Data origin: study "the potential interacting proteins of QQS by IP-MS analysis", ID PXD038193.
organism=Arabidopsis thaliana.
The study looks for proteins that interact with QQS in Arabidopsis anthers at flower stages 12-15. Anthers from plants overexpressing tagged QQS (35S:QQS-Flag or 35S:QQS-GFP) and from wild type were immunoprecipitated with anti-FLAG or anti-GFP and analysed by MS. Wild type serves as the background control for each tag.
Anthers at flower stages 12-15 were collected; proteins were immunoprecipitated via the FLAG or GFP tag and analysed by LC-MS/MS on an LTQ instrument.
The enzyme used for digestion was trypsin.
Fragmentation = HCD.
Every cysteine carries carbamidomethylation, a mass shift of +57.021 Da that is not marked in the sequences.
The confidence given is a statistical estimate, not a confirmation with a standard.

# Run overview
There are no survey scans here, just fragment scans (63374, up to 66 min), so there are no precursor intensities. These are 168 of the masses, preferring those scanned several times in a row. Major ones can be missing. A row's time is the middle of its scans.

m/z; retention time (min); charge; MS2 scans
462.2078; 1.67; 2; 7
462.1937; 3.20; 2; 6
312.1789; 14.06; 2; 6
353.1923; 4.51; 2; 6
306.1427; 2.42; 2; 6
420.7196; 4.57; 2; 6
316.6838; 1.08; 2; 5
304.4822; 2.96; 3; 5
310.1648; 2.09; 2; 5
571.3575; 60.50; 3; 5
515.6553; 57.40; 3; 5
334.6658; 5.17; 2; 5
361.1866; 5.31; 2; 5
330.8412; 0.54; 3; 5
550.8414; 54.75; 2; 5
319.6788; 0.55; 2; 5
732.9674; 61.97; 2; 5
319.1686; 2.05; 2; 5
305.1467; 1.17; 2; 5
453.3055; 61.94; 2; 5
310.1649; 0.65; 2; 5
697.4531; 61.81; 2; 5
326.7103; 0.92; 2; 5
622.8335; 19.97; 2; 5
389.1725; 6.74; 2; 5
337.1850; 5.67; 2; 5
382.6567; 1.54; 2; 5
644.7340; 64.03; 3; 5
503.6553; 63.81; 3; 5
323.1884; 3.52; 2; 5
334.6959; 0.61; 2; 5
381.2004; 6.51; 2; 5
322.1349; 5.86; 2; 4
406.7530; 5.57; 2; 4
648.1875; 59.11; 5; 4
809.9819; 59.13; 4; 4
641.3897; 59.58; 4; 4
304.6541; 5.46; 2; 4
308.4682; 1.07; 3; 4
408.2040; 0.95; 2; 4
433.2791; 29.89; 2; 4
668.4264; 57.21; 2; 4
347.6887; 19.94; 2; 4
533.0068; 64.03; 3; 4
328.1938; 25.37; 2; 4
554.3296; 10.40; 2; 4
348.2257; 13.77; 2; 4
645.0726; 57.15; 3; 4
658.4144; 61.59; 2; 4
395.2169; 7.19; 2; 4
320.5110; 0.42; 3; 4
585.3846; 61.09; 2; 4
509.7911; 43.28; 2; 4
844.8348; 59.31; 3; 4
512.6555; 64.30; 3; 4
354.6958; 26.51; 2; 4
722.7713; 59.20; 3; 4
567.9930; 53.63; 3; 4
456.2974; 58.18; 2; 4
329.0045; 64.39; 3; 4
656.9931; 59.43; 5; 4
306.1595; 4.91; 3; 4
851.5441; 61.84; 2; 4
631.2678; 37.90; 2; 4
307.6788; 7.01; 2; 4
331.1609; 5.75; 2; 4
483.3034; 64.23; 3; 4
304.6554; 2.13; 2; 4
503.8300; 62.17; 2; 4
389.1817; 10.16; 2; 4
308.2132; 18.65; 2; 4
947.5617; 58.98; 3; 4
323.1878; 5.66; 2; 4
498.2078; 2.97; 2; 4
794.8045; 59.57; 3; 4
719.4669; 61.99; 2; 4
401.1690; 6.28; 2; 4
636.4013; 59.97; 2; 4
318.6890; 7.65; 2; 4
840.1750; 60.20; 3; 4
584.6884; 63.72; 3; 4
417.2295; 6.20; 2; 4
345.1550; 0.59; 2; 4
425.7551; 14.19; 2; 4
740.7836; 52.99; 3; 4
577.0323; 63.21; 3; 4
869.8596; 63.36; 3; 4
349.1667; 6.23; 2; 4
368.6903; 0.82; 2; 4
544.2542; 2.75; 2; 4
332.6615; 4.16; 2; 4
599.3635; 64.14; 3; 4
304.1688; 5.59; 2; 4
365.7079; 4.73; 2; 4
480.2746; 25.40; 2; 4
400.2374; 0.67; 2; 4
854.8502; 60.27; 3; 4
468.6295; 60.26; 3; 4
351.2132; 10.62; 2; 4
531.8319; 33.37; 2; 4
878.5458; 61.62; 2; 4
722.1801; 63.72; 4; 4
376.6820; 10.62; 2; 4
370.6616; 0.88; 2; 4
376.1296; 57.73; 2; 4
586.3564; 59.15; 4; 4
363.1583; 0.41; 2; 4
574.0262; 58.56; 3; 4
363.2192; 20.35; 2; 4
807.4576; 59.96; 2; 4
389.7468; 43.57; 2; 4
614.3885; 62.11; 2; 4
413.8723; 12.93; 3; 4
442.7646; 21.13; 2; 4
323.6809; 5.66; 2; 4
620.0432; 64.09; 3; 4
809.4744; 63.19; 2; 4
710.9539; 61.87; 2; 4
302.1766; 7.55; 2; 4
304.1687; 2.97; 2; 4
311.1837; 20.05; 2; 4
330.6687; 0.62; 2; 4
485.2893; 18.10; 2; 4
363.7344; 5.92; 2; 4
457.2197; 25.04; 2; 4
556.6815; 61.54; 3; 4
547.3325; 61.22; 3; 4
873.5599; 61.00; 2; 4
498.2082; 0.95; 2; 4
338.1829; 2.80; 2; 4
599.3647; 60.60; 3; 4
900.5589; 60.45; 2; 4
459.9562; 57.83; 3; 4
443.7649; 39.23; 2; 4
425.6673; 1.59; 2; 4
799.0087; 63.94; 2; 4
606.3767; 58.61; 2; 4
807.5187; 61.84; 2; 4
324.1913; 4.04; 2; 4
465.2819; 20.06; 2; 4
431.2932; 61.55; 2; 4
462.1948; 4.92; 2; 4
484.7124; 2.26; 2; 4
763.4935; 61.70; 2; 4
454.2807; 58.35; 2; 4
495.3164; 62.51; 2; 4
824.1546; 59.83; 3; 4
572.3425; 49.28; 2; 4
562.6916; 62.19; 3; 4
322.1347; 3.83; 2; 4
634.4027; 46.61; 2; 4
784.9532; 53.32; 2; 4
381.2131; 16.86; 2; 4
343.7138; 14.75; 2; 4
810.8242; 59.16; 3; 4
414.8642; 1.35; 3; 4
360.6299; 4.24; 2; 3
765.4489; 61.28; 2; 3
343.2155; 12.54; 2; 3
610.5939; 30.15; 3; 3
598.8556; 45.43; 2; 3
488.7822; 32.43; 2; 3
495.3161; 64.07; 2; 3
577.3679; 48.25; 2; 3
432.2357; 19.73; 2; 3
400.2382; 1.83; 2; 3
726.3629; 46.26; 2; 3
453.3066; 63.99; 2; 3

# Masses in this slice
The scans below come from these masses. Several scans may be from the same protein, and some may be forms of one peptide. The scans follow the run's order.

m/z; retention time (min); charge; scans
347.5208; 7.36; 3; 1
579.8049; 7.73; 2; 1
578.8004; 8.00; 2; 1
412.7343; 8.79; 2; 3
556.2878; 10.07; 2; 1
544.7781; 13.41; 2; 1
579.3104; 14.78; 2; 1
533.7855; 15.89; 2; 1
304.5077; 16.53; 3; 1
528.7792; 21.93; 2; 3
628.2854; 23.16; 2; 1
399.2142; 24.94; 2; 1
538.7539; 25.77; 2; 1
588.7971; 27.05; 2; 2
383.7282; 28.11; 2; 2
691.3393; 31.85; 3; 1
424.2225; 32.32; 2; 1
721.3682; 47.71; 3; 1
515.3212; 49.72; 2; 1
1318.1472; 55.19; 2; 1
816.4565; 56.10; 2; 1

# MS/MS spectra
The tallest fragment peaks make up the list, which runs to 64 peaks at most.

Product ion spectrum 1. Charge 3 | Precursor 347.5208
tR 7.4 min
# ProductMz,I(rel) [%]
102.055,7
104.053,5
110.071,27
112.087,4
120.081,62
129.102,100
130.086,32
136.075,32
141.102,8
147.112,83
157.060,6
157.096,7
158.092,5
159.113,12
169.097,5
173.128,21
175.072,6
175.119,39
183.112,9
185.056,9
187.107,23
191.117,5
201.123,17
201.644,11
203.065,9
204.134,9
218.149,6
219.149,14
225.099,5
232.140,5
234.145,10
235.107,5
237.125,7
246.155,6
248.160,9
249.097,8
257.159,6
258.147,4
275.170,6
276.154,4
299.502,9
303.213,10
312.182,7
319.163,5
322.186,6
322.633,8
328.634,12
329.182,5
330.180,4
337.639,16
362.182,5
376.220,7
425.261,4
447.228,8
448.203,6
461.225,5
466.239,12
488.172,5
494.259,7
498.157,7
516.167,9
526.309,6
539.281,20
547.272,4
Annotated peaks:
- 175.119: y1
- 303.213: y2
- 201.644: y3^2
- 299.502: y7^3
- 158.092: y1-NH3
- 257.159: y4-H2O^2
- 102.055: E immonium
- 110.071: H immonium
- 112.087: R-NH3 immonium
ID: GSHLDEVKR (confidence 50%); something else (confidence 50%)
Source protein: Phenylalanine ammonia-lyase 1 (PAL1, P35510) (or a close relative), if the peptide is right

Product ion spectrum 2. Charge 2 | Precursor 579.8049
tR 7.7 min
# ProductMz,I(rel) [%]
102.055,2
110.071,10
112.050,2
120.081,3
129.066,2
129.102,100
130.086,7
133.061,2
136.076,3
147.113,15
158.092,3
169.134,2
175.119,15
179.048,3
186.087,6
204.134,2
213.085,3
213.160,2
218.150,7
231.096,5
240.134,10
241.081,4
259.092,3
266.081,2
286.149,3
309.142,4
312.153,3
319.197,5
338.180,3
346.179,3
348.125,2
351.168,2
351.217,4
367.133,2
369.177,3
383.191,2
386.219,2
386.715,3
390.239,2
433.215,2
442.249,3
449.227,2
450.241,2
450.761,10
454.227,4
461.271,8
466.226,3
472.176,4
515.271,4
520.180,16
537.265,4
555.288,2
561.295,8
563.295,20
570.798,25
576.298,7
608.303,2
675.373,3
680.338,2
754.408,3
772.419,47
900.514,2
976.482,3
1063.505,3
Annotated peaks:
- 147.113: y1
- 218.150: y2
- 319.197: y3
- 390.239: y4
- 461.271: y5
- 576.298: y6
- 675.373: y7
- 772.419: y8
- 386.715: y8^2
- 900.514: y9
- 450.761: y9^2
- 259.092: b2
- 129.102: y1-H2O
- 130.086: y1-NH3
- 754.408: y8-H2O
- 442.249: y9-NH3^2
- 241.081: b2-H2O
- 369.177: b3-H2O
- 466.226: b4-H2O
- 102.055: a1
- 231.096: a2
- 570.798: p-H2O^2
- 312.153: int(PVD)
- 383.191: int(PVDA)
- 454.227: int(PVDAA)
ID: EEKPVDAATAK (confidence 99%)
Source protein: Proton pump-interactor 1 (PPI1, O23144)

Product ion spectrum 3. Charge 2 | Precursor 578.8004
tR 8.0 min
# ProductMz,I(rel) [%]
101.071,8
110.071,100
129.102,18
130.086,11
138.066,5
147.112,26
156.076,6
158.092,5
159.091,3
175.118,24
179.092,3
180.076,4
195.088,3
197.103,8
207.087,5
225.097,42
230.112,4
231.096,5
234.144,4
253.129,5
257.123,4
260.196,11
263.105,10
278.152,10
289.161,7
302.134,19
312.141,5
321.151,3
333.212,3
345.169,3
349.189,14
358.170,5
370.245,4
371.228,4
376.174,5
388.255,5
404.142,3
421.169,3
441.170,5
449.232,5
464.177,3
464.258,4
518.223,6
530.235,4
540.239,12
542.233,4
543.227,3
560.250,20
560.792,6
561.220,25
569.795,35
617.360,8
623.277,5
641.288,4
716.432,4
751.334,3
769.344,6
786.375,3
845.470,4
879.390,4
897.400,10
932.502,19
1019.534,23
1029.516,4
Annotated peaks:
- 147.112: y1
- 260.196: y2
- 388.255: y3
- 617.360: y5
- 716.432: y6
- 845.470: y7
- 932.502: y8
- 1019.534: y9
- 225.097: b2
- 441.170: b4
- 540.239: b5
- 641.288: b6
- 321.151: b6^2
- 769.344: b7
- 897.400: b8
- 129.102: y1-H2O
- 130.086: y1-NH3
- 370.245: y3-H2O
- 371.228: y3-NH3
- 207.087: b2-H2O
- 623.277: b6-H2O
- 312.141: b6-H2O^2
- 751.334: b7-H2O
- 376.174: b7-H2O^2
- 879.390: b8-H2O
- 197.103: a2
- 569.795: p-H2O^2
- 230.112: int(TQ)
- 257.123: int(QQ)
- 358.170: int(TQQ)
- 101.071: Q immonium
- 110.071: H immonium
ID: HSSEVTQQIK (confidence 99%)
Source protein: FACT complex subunit SPT16 (SPT16, O82491)

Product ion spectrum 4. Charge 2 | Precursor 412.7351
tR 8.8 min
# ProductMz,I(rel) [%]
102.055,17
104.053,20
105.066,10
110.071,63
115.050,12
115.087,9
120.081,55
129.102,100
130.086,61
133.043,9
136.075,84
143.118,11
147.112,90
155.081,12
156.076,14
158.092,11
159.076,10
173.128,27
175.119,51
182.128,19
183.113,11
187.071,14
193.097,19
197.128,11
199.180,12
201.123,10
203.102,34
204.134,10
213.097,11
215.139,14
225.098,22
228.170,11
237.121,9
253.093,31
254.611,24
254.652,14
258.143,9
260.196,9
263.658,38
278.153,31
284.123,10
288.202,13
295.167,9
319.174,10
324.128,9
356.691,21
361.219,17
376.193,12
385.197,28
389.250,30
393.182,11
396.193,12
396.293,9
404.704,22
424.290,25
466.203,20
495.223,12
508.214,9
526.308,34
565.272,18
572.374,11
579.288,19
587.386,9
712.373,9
Annotated peaks:
- 147.112: y1
- 572.374: y5
- 253.093: b2
- 466.203: b4
- 579.288: b5
- 129.102: y1-H2O
- 130.086: y1-NH3
- 228.170: y2-H2O
- 225.098: a2
- 110.071: H immonium
ID: DHVNLVK (confidence 85%); something else (confidence 15%)
Source protein: Histone deacetylase 5 (HDA5, Q8RX28)

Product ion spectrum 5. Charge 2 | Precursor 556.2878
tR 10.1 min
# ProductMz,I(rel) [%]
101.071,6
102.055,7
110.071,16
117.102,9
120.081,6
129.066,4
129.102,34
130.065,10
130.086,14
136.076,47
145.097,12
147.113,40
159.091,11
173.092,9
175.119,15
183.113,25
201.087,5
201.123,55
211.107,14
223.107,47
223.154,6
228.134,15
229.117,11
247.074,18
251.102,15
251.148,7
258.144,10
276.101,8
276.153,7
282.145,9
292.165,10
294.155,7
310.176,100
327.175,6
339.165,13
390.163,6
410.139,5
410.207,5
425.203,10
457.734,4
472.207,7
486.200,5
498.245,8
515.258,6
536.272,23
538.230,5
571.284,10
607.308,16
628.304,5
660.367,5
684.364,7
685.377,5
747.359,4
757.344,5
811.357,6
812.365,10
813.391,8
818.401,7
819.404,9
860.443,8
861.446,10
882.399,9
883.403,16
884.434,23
Annotated peaks:
- 175.119: y1
- 472.207: y3
- 571.284: y4
- 684.364: y5
- 813.391: y6
- 884.434: y7
- 228.134: b2
- 498.245: y8-NH3^2
- 211.107: b2-NH3
- 282.145: b3-NH3
- 410.207: b4-H2O
- 101.071: Q immonium
- 102.055: E immonium
- 110.071: H immonium
ID: VQAEIVHCR (confidence 99%)
Source protein: Photosystem I chlorophyll a/b-binding protein 2, chloroplastic (LHCA2, Q9SYW8)

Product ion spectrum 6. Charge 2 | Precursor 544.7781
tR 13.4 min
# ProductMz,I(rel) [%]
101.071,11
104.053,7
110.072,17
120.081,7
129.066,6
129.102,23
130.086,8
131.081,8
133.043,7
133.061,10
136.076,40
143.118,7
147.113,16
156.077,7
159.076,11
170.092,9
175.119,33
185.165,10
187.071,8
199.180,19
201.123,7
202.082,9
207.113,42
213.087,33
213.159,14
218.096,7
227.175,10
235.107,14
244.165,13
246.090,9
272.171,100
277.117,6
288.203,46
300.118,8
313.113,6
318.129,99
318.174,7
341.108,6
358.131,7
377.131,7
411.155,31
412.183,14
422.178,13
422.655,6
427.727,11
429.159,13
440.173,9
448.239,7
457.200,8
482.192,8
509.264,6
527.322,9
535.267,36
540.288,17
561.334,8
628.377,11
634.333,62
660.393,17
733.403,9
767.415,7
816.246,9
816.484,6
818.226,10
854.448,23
Annotated peaks:
- 175.119: y1
- 288.203: y2
- 540.288: y4
- 767.415: y6
- 854.448: y7
- 427.727: y7^2
- 509.264: y8^2
- 235.107: b2
- 207.113: a2
- 110.072: H immonium
- 136.076: Y immonium
ID: AYSNIHDLR (confidence 99%)
Source protein: Proton pump-interactor 1 (PPI1, O23144)

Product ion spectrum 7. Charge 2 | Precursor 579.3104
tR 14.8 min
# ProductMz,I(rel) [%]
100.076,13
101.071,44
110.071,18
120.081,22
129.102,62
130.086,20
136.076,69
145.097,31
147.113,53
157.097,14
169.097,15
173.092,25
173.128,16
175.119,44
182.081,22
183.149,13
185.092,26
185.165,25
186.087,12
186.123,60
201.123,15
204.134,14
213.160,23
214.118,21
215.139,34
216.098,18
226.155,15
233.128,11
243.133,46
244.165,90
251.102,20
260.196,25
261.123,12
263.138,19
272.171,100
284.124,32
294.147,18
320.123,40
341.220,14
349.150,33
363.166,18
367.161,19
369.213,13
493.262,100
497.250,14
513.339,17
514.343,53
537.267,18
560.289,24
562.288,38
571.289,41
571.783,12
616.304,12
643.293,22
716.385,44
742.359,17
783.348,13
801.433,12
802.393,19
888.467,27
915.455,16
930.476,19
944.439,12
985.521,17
Annotated peaks:
- 147.113: y1
- 244.165: y2
- 801.433: y7
- 888.467: y8
- 985.521: y9
- 493.262: y9^2
- 173.092: b2
- 129.102: y1-H2O
- 130.086: y1-NH3
- 226.155: y2-H2O
- 145.097: a2
- 643.293: int(PSETEV)
ID: ATPSETEVVPK (confidence 70%); something else (confidence 30%)
Source protein: Proton pump-interactor 1 (PPI1, O23144), if the peptide is right

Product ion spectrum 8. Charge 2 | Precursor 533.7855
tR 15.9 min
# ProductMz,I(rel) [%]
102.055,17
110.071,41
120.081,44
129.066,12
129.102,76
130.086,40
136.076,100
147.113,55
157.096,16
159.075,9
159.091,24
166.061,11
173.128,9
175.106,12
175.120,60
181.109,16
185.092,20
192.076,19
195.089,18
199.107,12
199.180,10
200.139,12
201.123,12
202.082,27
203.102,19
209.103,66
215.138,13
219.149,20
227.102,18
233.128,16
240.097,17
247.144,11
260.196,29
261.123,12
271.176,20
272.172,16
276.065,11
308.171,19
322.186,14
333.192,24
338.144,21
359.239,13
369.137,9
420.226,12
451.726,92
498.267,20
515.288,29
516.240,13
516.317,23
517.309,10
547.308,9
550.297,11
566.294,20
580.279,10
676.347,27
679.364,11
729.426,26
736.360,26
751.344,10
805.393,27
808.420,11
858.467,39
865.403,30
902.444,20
Annotated peaks:
- 175.120: y1
- 359.239: y3
- 729.426: y7
- 858.467: y8
- 498.267: y9^2
- 209.103: b2
- 338.144: b3
- 271.176: y2-NH3
- 181.109: a2
- 102.055: E immonium
- 110.071: H immonium
ID: AHEAAIDALR (confidence 99%)
Source protein: FACT complex subunit SPT16 (SPT16, O82491)

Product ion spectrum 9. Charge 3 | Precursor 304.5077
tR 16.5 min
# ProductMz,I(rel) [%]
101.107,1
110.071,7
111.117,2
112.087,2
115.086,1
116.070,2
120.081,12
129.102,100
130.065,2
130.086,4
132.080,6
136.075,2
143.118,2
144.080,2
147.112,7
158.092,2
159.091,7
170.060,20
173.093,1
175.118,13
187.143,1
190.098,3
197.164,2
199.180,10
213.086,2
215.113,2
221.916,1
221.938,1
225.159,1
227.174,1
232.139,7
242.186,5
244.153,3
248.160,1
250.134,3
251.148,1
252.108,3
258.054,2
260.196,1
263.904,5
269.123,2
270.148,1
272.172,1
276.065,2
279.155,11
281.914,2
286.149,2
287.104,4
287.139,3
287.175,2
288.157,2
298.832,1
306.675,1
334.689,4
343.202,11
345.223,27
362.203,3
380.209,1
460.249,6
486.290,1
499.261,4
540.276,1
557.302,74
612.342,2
Annotated peaks:
- 147.112: y1
- 248.160: y2
- 362.203: y3
- 499.261: y4
- 250.134: y4^2
- 612.342: y5
- 306.675: y5^2
- 129.102: y1-H2O
- 130.086: y1-NH3
- 116.070: y2-NH3^2
- 173.093: y3-NH3^2
- 272.172: a2
- 298.832: p-NH3^3
- 101.107: K immonium
- 110.071: H immonium
- 159.091: W immonium
ID: WLLHNTK (confidence 90%)
Source protein: UDP-glycosyltransferase 72B1 (UGT72B1, Q9M156)

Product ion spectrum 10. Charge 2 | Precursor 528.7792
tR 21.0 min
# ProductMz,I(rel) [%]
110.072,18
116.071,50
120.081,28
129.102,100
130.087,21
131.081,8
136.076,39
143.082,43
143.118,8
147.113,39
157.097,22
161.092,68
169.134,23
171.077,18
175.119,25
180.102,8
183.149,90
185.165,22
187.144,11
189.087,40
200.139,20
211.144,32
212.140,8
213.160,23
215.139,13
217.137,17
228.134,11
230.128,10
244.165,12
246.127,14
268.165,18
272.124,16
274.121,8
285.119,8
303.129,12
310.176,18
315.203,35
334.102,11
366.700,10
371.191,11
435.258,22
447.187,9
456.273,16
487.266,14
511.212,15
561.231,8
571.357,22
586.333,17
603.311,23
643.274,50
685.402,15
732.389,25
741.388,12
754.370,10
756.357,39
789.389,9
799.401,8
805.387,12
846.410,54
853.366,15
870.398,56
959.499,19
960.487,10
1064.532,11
Annotated peaks:
- 147.113: y1
- 315.203: y3
- 603.311: y7
- 789.389: y8
- 846.410: y9
- 959.499: y10
- 211.144: b2
- 268.165: b3
- 129.102: y1-H2O
- 130.087: y1-NH3
- 200.139: y2-H2O
- 183.149: a2
ID: PLGWGSGSPAK (confidence 99%)
Source protein: Photosystem I chlorophyll a/b-binding protein 2, chloroplastic (LHCA2, Q9SYW8)

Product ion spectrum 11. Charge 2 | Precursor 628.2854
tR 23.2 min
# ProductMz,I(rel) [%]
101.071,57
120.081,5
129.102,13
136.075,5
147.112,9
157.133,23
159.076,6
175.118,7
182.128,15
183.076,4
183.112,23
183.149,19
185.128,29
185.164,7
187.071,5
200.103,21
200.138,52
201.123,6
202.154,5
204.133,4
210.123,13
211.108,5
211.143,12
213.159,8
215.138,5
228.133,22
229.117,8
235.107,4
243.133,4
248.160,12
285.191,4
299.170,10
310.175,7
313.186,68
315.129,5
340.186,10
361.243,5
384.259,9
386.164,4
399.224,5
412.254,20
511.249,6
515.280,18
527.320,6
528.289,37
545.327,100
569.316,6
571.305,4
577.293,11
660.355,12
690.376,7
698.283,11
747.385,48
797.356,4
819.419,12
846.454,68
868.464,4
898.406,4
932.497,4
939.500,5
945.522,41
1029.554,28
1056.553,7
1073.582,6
Annotated peaks:
- 175.118: y1
- 698.283: y5
- 797.356: y6
- 898.406: y7
- 229.117: b2
- 211.108: b2-H2O
- 201.123: a2
- 120.081: F immonium
ID: LDETVSCEFR (confidence 90%)
Source protein: UDP-glycosyltransferase 72B1 (UGT72B1, Q9M156) (or a close relative)

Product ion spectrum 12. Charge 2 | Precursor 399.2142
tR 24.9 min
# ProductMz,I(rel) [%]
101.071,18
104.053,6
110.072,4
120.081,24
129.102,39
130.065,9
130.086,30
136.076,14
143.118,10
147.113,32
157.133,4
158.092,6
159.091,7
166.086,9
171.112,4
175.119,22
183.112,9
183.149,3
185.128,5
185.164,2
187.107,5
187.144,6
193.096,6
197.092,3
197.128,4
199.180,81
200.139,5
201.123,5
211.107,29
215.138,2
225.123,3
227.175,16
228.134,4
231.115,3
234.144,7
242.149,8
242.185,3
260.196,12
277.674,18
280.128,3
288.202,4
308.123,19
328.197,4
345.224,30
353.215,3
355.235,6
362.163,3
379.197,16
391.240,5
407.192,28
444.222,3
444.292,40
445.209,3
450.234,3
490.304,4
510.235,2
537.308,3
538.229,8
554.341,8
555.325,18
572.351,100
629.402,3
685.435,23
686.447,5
Annotated peaks:
- 147.113: y1
- 260.196: y2
- 391.240: y3
- 490.304: y4
- 308.123: b3
- 407.192: b4
- 538.229: b5
- 129.102: y1-H2O
- 130.086: y1-NH3
- 242.185: y2-H2O
- 193.096: a2
- 280.128: a3
- 379.197: a4
- 510.235: a5
- 104.053: M immonium
- 136.076: Y immonium
ID: GYSVMLK (confidence 90%)
Source protein: Histone deacetylase 5 (HDA5, Q8RX28) (or a close relative)

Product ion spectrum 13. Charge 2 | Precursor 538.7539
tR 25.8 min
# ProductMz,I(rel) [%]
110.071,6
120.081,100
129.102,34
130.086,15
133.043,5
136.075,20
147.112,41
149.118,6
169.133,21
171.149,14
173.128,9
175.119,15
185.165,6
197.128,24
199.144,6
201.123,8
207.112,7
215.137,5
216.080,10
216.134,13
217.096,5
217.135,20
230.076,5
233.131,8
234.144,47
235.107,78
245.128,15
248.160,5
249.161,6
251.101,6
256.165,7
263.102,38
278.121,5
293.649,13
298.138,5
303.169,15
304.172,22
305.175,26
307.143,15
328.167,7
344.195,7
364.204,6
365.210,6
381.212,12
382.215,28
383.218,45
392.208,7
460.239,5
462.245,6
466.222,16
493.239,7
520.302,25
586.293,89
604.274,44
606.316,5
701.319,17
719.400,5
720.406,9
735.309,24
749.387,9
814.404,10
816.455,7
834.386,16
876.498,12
Annotated peaks:
- 175.119: y1
- 586.293: y5
- 293.649: y5^2
- 701.319: y6
- 814.404: y7
- 263.102: b2
- 235.107: a2
- 120.081: F immonium
ID: DFLDPAQDR (confidence 80%); something else (confidence 20%)
Source protein: UDP-glycosyltransferase 72B1 (UGT72B1, Q9M156), if the peptide is right

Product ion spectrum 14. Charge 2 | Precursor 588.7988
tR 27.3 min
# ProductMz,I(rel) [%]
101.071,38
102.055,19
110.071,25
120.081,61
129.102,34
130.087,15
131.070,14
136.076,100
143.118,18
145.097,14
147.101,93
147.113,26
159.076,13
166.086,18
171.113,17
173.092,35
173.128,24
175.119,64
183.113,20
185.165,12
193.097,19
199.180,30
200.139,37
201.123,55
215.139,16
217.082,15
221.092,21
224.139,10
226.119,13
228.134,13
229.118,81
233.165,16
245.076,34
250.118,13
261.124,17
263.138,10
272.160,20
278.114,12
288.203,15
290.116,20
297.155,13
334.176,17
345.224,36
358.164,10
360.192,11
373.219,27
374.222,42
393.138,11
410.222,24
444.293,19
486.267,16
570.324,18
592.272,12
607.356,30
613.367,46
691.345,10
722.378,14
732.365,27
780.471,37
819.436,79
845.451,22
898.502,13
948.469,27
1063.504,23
Annotated peaks:
- 175.119: y1
- 288.203: y2
- 345.224: y3
- 444.293: y4
- 607.356: y5
- 722.378: y6
- 819.436: y7
- 410.222: y7^2
- 1063.504: y9
- 229.118: b2
- 358.164: b3
- 201.123: a2
- 102.055: E immonium
- 136.076: Y immonium
ID: IDEPDYVGIR (confidence 99%)
Source protein: Similarity to unknown protein (Q9LU52)

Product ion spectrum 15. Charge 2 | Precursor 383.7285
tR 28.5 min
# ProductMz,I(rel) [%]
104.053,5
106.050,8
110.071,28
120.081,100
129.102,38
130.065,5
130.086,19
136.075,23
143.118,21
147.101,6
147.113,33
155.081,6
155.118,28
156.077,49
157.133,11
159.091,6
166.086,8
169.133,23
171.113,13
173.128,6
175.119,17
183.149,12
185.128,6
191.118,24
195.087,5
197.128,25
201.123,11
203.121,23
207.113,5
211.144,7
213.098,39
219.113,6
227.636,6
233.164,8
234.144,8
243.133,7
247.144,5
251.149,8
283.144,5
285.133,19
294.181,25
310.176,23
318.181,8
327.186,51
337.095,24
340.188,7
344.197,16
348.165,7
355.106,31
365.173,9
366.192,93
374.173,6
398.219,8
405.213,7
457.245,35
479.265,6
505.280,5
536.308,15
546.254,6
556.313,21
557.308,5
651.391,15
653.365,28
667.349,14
Annotated peaks:
- 175.119: y1
- 457.245: y4
- 556.313: y5
- 653.365: y6
- 327.186: y6^2
- 211.144: b2
- 183.149: a2
ID: LPVNAPR (confidence 40%); something else (confidence 60%)
Source protein: BAG-associated GRAM protein 1 (BAGP1, Q8W4D4), if the peptide is right

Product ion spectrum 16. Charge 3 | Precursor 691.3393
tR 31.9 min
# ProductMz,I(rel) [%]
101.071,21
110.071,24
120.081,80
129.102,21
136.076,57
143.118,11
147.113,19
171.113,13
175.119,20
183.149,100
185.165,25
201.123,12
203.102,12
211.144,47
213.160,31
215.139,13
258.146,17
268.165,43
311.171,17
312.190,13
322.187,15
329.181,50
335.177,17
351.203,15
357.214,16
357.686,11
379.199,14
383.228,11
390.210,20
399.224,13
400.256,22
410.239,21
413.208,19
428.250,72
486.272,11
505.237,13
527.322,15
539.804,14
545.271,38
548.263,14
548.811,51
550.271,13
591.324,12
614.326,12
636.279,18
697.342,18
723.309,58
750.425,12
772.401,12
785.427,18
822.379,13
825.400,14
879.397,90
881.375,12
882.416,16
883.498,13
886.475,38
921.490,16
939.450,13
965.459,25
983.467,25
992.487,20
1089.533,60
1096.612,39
Annotated peaks:
- 175.119: y1
- 390.210: y3
- 505.237: y4
- 636.279: y5
- 723.309: y6
- 822.379: y7
- 879.397: y8
- 992.487: y9
- 1089.533: y10
- 545.271: y10^2
- 322.187: b3
- 550.271: b6
- 697.342: b7
- 825.400: b8
- 413.208: b8^2
- 882.416: b9
- 983.467: b10
- 965.459: b10-H2O
- 268.165: int(PIG)
- 312.190: int(TPI)
- 357.214: int(IGVS)
- 101.071: Q immonium
- 110.071: H immonium
- 120.081: F immonium
ID: AIHGGNFQGTPIGVSMDNTR (confidence 95%)
Source protein: Phenylalanine ammonia-lyase 1 (PAL1, P35510) (or a close relative)

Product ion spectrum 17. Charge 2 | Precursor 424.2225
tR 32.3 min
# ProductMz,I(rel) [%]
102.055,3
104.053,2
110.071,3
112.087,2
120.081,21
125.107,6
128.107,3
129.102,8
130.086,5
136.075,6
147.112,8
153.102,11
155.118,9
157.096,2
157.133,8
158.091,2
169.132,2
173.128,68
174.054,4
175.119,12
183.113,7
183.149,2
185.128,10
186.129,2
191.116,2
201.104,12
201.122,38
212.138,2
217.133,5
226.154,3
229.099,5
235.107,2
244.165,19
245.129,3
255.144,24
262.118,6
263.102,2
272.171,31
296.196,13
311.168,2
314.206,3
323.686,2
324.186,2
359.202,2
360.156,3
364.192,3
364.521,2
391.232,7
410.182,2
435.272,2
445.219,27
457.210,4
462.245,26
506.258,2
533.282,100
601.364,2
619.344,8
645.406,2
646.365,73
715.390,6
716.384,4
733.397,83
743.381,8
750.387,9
Annotated peaks:
- 147.112: y1
- 244.165: y2
- 391.232: y3
- 506.258: y4
- 619.344: y5
- 750.387: y6
- 229.099: b2
- 457.210: b4
- 129.102: y1-H2O
- 130.086: y1-NH3
- 226.154: y2-H2O
- 201.104: a2
- 104.053: M immonium
- 120.081: F immonium
ID: PMIDFPK (confidence 90%)
Source protein: NAD-dependent malic enzyme 1, mitochondrial (NAD-ME1, Q9SIU0)

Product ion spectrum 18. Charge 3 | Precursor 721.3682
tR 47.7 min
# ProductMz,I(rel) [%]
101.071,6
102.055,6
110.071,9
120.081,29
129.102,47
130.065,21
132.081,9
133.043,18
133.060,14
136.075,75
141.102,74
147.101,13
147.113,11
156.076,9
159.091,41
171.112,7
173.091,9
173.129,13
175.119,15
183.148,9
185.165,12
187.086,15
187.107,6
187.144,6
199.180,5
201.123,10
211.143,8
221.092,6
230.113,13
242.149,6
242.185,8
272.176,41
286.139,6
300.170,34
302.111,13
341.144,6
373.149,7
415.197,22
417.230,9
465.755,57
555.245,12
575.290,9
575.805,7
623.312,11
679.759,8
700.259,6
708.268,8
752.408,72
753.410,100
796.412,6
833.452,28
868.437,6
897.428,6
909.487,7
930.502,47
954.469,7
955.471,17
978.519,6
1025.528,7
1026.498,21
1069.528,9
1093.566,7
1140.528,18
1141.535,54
Annotated peaks:
- 147.113: y1
- 623.312: y6
- 833.452: y8
- 417.230: y8^2
- 930.502: y9
- 465.755: y9^2
- 1093.566: y10
- 242.185: b2
- 796.412: b7
- 909.487: b8
- 1069.528: b9
- 129.102: y1-H2O
- 187.107: y2-NH3
- 230.113: y5-NH3^2
- 341.144: int(PEN)
- 101.071: Q immonium
- 102.055: E immonium
- 120.081: F immonium
- 133.043: C(cam) immonium
- 136.075: Y immonium
ID: LKPENVDICYPPIFQSGGK (confidence 90%)
Source protein: FACT complex subunit SPT16 (SPT16, O82491)
Probable second peptide in the scan: IWDASDPGYFLR (2+), giving y1 175.119, b2 300.170, b3 415.197, y6 752.408, y8 954.469, y10 1140.528

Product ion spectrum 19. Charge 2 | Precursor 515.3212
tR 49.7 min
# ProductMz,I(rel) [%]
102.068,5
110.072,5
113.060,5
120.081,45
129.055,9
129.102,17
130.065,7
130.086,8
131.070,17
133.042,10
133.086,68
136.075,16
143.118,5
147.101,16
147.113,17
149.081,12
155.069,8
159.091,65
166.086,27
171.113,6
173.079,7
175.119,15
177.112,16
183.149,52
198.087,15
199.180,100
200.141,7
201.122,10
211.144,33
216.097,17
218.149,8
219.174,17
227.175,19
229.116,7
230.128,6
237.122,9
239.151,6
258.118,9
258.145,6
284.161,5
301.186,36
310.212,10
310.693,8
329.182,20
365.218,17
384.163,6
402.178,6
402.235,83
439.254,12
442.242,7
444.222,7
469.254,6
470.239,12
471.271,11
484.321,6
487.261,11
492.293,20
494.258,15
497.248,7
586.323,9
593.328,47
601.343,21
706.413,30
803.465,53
Annotated peaks:
- 147.113: y1
- 218.149: y2
- 365.218: y3
- 494.258: y4
- 593.328: y5
- 706.413: y6
- 803.465: y7
- 402.235: y7^2
- 227.175: b2
- 129.102: y1-H2O
- 130.086: y1-NH3
- 200.141: y2-H2O
- 201.122: y2-NH3
- 199.180: a2
- 310.212: int(PLV)
- 439.254: int(PLVE)
- 586.323: int(PLVEF)
- 120.081: F immonium
ID: LIPLVEFAK (confidence 99%)
Source protein: UDP-glycosyltransferase 72B1 (UGT72B1, Q9M156)

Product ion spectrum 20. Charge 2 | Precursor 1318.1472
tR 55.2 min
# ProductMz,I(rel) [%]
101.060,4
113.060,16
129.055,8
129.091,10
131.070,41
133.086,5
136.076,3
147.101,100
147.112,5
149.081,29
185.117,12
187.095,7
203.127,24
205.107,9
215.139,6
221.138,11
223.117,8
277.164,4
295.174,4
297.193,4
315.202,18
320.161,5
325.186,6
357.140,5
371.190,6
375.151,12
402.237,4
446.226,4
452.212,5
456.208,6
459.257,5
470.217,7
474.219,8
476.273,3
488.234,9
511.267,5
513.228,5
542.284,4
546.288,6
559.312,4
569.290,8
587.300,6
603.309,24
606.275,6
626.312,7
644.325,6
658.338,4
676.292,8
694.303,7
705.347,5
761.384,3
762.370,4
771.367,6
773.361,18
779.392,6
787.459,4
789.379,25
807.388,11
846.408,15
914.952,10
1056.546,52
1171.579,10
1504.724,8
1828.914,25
Compared with scan 10, this peptide measures about 1578.74 Da heavier. Recurring here: that scan's y1, y3, y7 and y9.
Annotated peaks:
- 147.112: y1
- 315.202: y3
- 402.237: y4
- 459.257: y5
- 546.288: y6
- 603.309: y7
- 846.408: y9
- 1056.546: y11
- 1171.579: y12
- 1504.724: y14
- 1828.914: y18
- 914.952: y18^2
- 215.139: b2
- 488.234: b5
- 587.300: b6
- 644.325: b7
- 807.388: b8
- 297.193: y3-H2O
- 569.290: b6-H2O
- 626.312: b7-H2O
- 559.312: a6
- 779.392: a8
- 320.161: int(VGY)
- 325.186: int(PGGL)
- 375.151: int(TGTD)
- 511.267: int(PGGLW)
- 658.338: int(PGGLWF)
- 136.076: Y immonium
ID: LTGTDVGYPGGLWFDPLGWGSGSPAK (confidence 99%)
Source protein: Photosystem I chlorophyll a/b-binding protein 2, chloroplastic (LHCA2, Q9SYW8)

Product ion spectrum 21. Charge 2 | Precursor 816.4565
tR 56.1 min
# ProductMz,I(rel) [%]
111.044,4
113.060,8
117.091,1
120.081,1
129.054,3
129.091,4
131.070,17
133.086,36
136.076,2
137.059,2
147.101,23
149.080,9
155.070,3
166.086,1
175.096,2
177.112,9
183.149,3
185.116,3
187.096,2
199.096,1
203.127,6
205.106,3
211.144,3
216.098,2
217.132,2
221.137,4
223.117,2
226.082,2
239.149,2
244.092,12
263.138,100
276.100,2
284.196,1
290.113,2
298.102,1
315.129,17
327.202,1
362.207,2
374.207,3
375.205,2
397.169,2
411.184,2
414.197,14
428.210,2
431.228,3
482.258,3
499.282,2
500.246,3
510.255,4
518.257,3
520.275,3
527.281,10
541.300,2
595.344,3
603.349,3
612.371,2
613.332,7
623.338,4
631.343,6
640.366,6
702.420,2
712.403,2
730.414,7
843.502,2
Annotated peaks:
- 166.086: y1
- 263.138: y2
- 362.207: y3
- 244.092: b2
- 315.129: b3
- 414.197: b4
- 527.281: b5
- 640.366: b6
- 226.082: b2-H2O
- 298.102: b3-NH3
- 397.169: b4-NH3
- 510.255: b5-NH3
- 623.338: b6-NH3
- 216.098: a2
- 499.282: a5
- 612.371: a6
- 183.149: int(LP-CO)
- 211.144: int(LP)
- 284.196: int(AVL)
- 374.207: int(PIY)
- 431.228: int(PIYG)
- 518.257: int(PIYGS)
- 631.343: int(PIYGSL)
- 120.081: F immonium
- 136.076: Y immonium
ID: NEAVLLPIYGSLVPF (confidence 99%)
Source protein: FACT complex subunit SPT16 (SPT16, O82491)

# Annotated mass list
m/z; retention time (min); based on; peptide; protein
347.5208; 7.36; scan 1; GSHLDEVKR (uncertain); PAL1 (or a close relative), if the peptide is right
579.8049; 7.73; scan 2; EEKPVDAATAK; PPI1
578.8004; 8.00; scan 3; HSSEVTQQIK; SPT16
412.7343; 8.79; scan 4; DHVNLVK; HDA5
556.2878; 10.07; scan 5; VQAEIVHCR; LHCA2
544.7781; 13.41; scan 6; AYSNIHDLR; PPI1
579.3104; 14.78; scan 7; ATPSETEVVPK (uncertain); PPI1, if the peptide is right
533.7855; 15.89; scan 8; AHEAAIDALR; SPT16
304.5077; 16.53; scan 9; WLLHNTK; UGT72B1
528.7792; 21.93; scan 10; PLGWGSGSPAK; LHCA2
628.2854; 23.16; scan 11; LDETVSCEFR; UGT72B1 (or a close relative)
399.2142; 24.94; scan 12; GYSVMLK; HDA5 (or a close relative)
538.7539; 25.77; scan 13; DFLDPAQDR (uncertain); UGT72B1, if the peptide is right
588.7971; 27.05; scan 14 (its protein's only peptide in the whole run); IDEPDYVGIR; Similarity to unknown protein (Q9LU52) (rests on one peptide)
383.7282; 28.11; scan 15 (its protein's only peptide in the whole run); LPVNAPR (only a guess); BAGP1, if the peptide is right (rests on one peptide)
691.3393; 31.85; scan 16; AIHGGNFQGTPIGVSMDNTR; PAL1 (or a close relative)
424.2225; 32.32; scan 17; PMIDFPK; NAD-ME1
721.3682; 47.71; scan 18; LKPENVDICYPPIFQSGGK; SPT16
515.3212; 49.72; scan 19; LIPLVEFAK; UGT72B1
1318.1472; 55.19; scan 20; LTGTDVGYPGGLWFDPLGWGSGSPAK; LHCA2
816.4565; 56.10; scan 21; NEAVLLPIYGSLVPF; SPT16

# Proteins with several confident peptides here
- Scans 2 and 6: 2 peptides of Proton pump-interactor 1 (PPI1, O23144). These scans cover residues 296-304 and 462-472 of its 612 residues. Scan 7 may belong here too.
- Scans 3, 8, 18 and 21: 4 peptides of FACT complex subunit SPT16 (SPT16, O82491). These scans cover residues 260-278, 337-346, 561-575 and 634-643 of its 1074 residues.
- Scans 4 and 12: 2 peptides of Histone deacetylase 5 (HDA5, Q8RX28). These scans cover residues 89-95 and 307-313 of its 660 residues. 1 of the peptides could also come from a close relative.
- Scans 5, 10 and 20: 3 peptides of Photosystem I chlorophyll a/b-binding protein 2, chloroplastic (LHCA2, Q9SYW8). These scans cover residues 91-99 and 176-201 of its 257 residues.
- Scans 9, 11 and 19: 3 peptides of UDP-glycosyltransferase 72B1 (UGT72B1, Q9M156). These scans cover residues 20-28, 154-163 and 196-202 of its 480 residues. 1 of the peptides could also come from a close relative. Scan 13 may belong here too.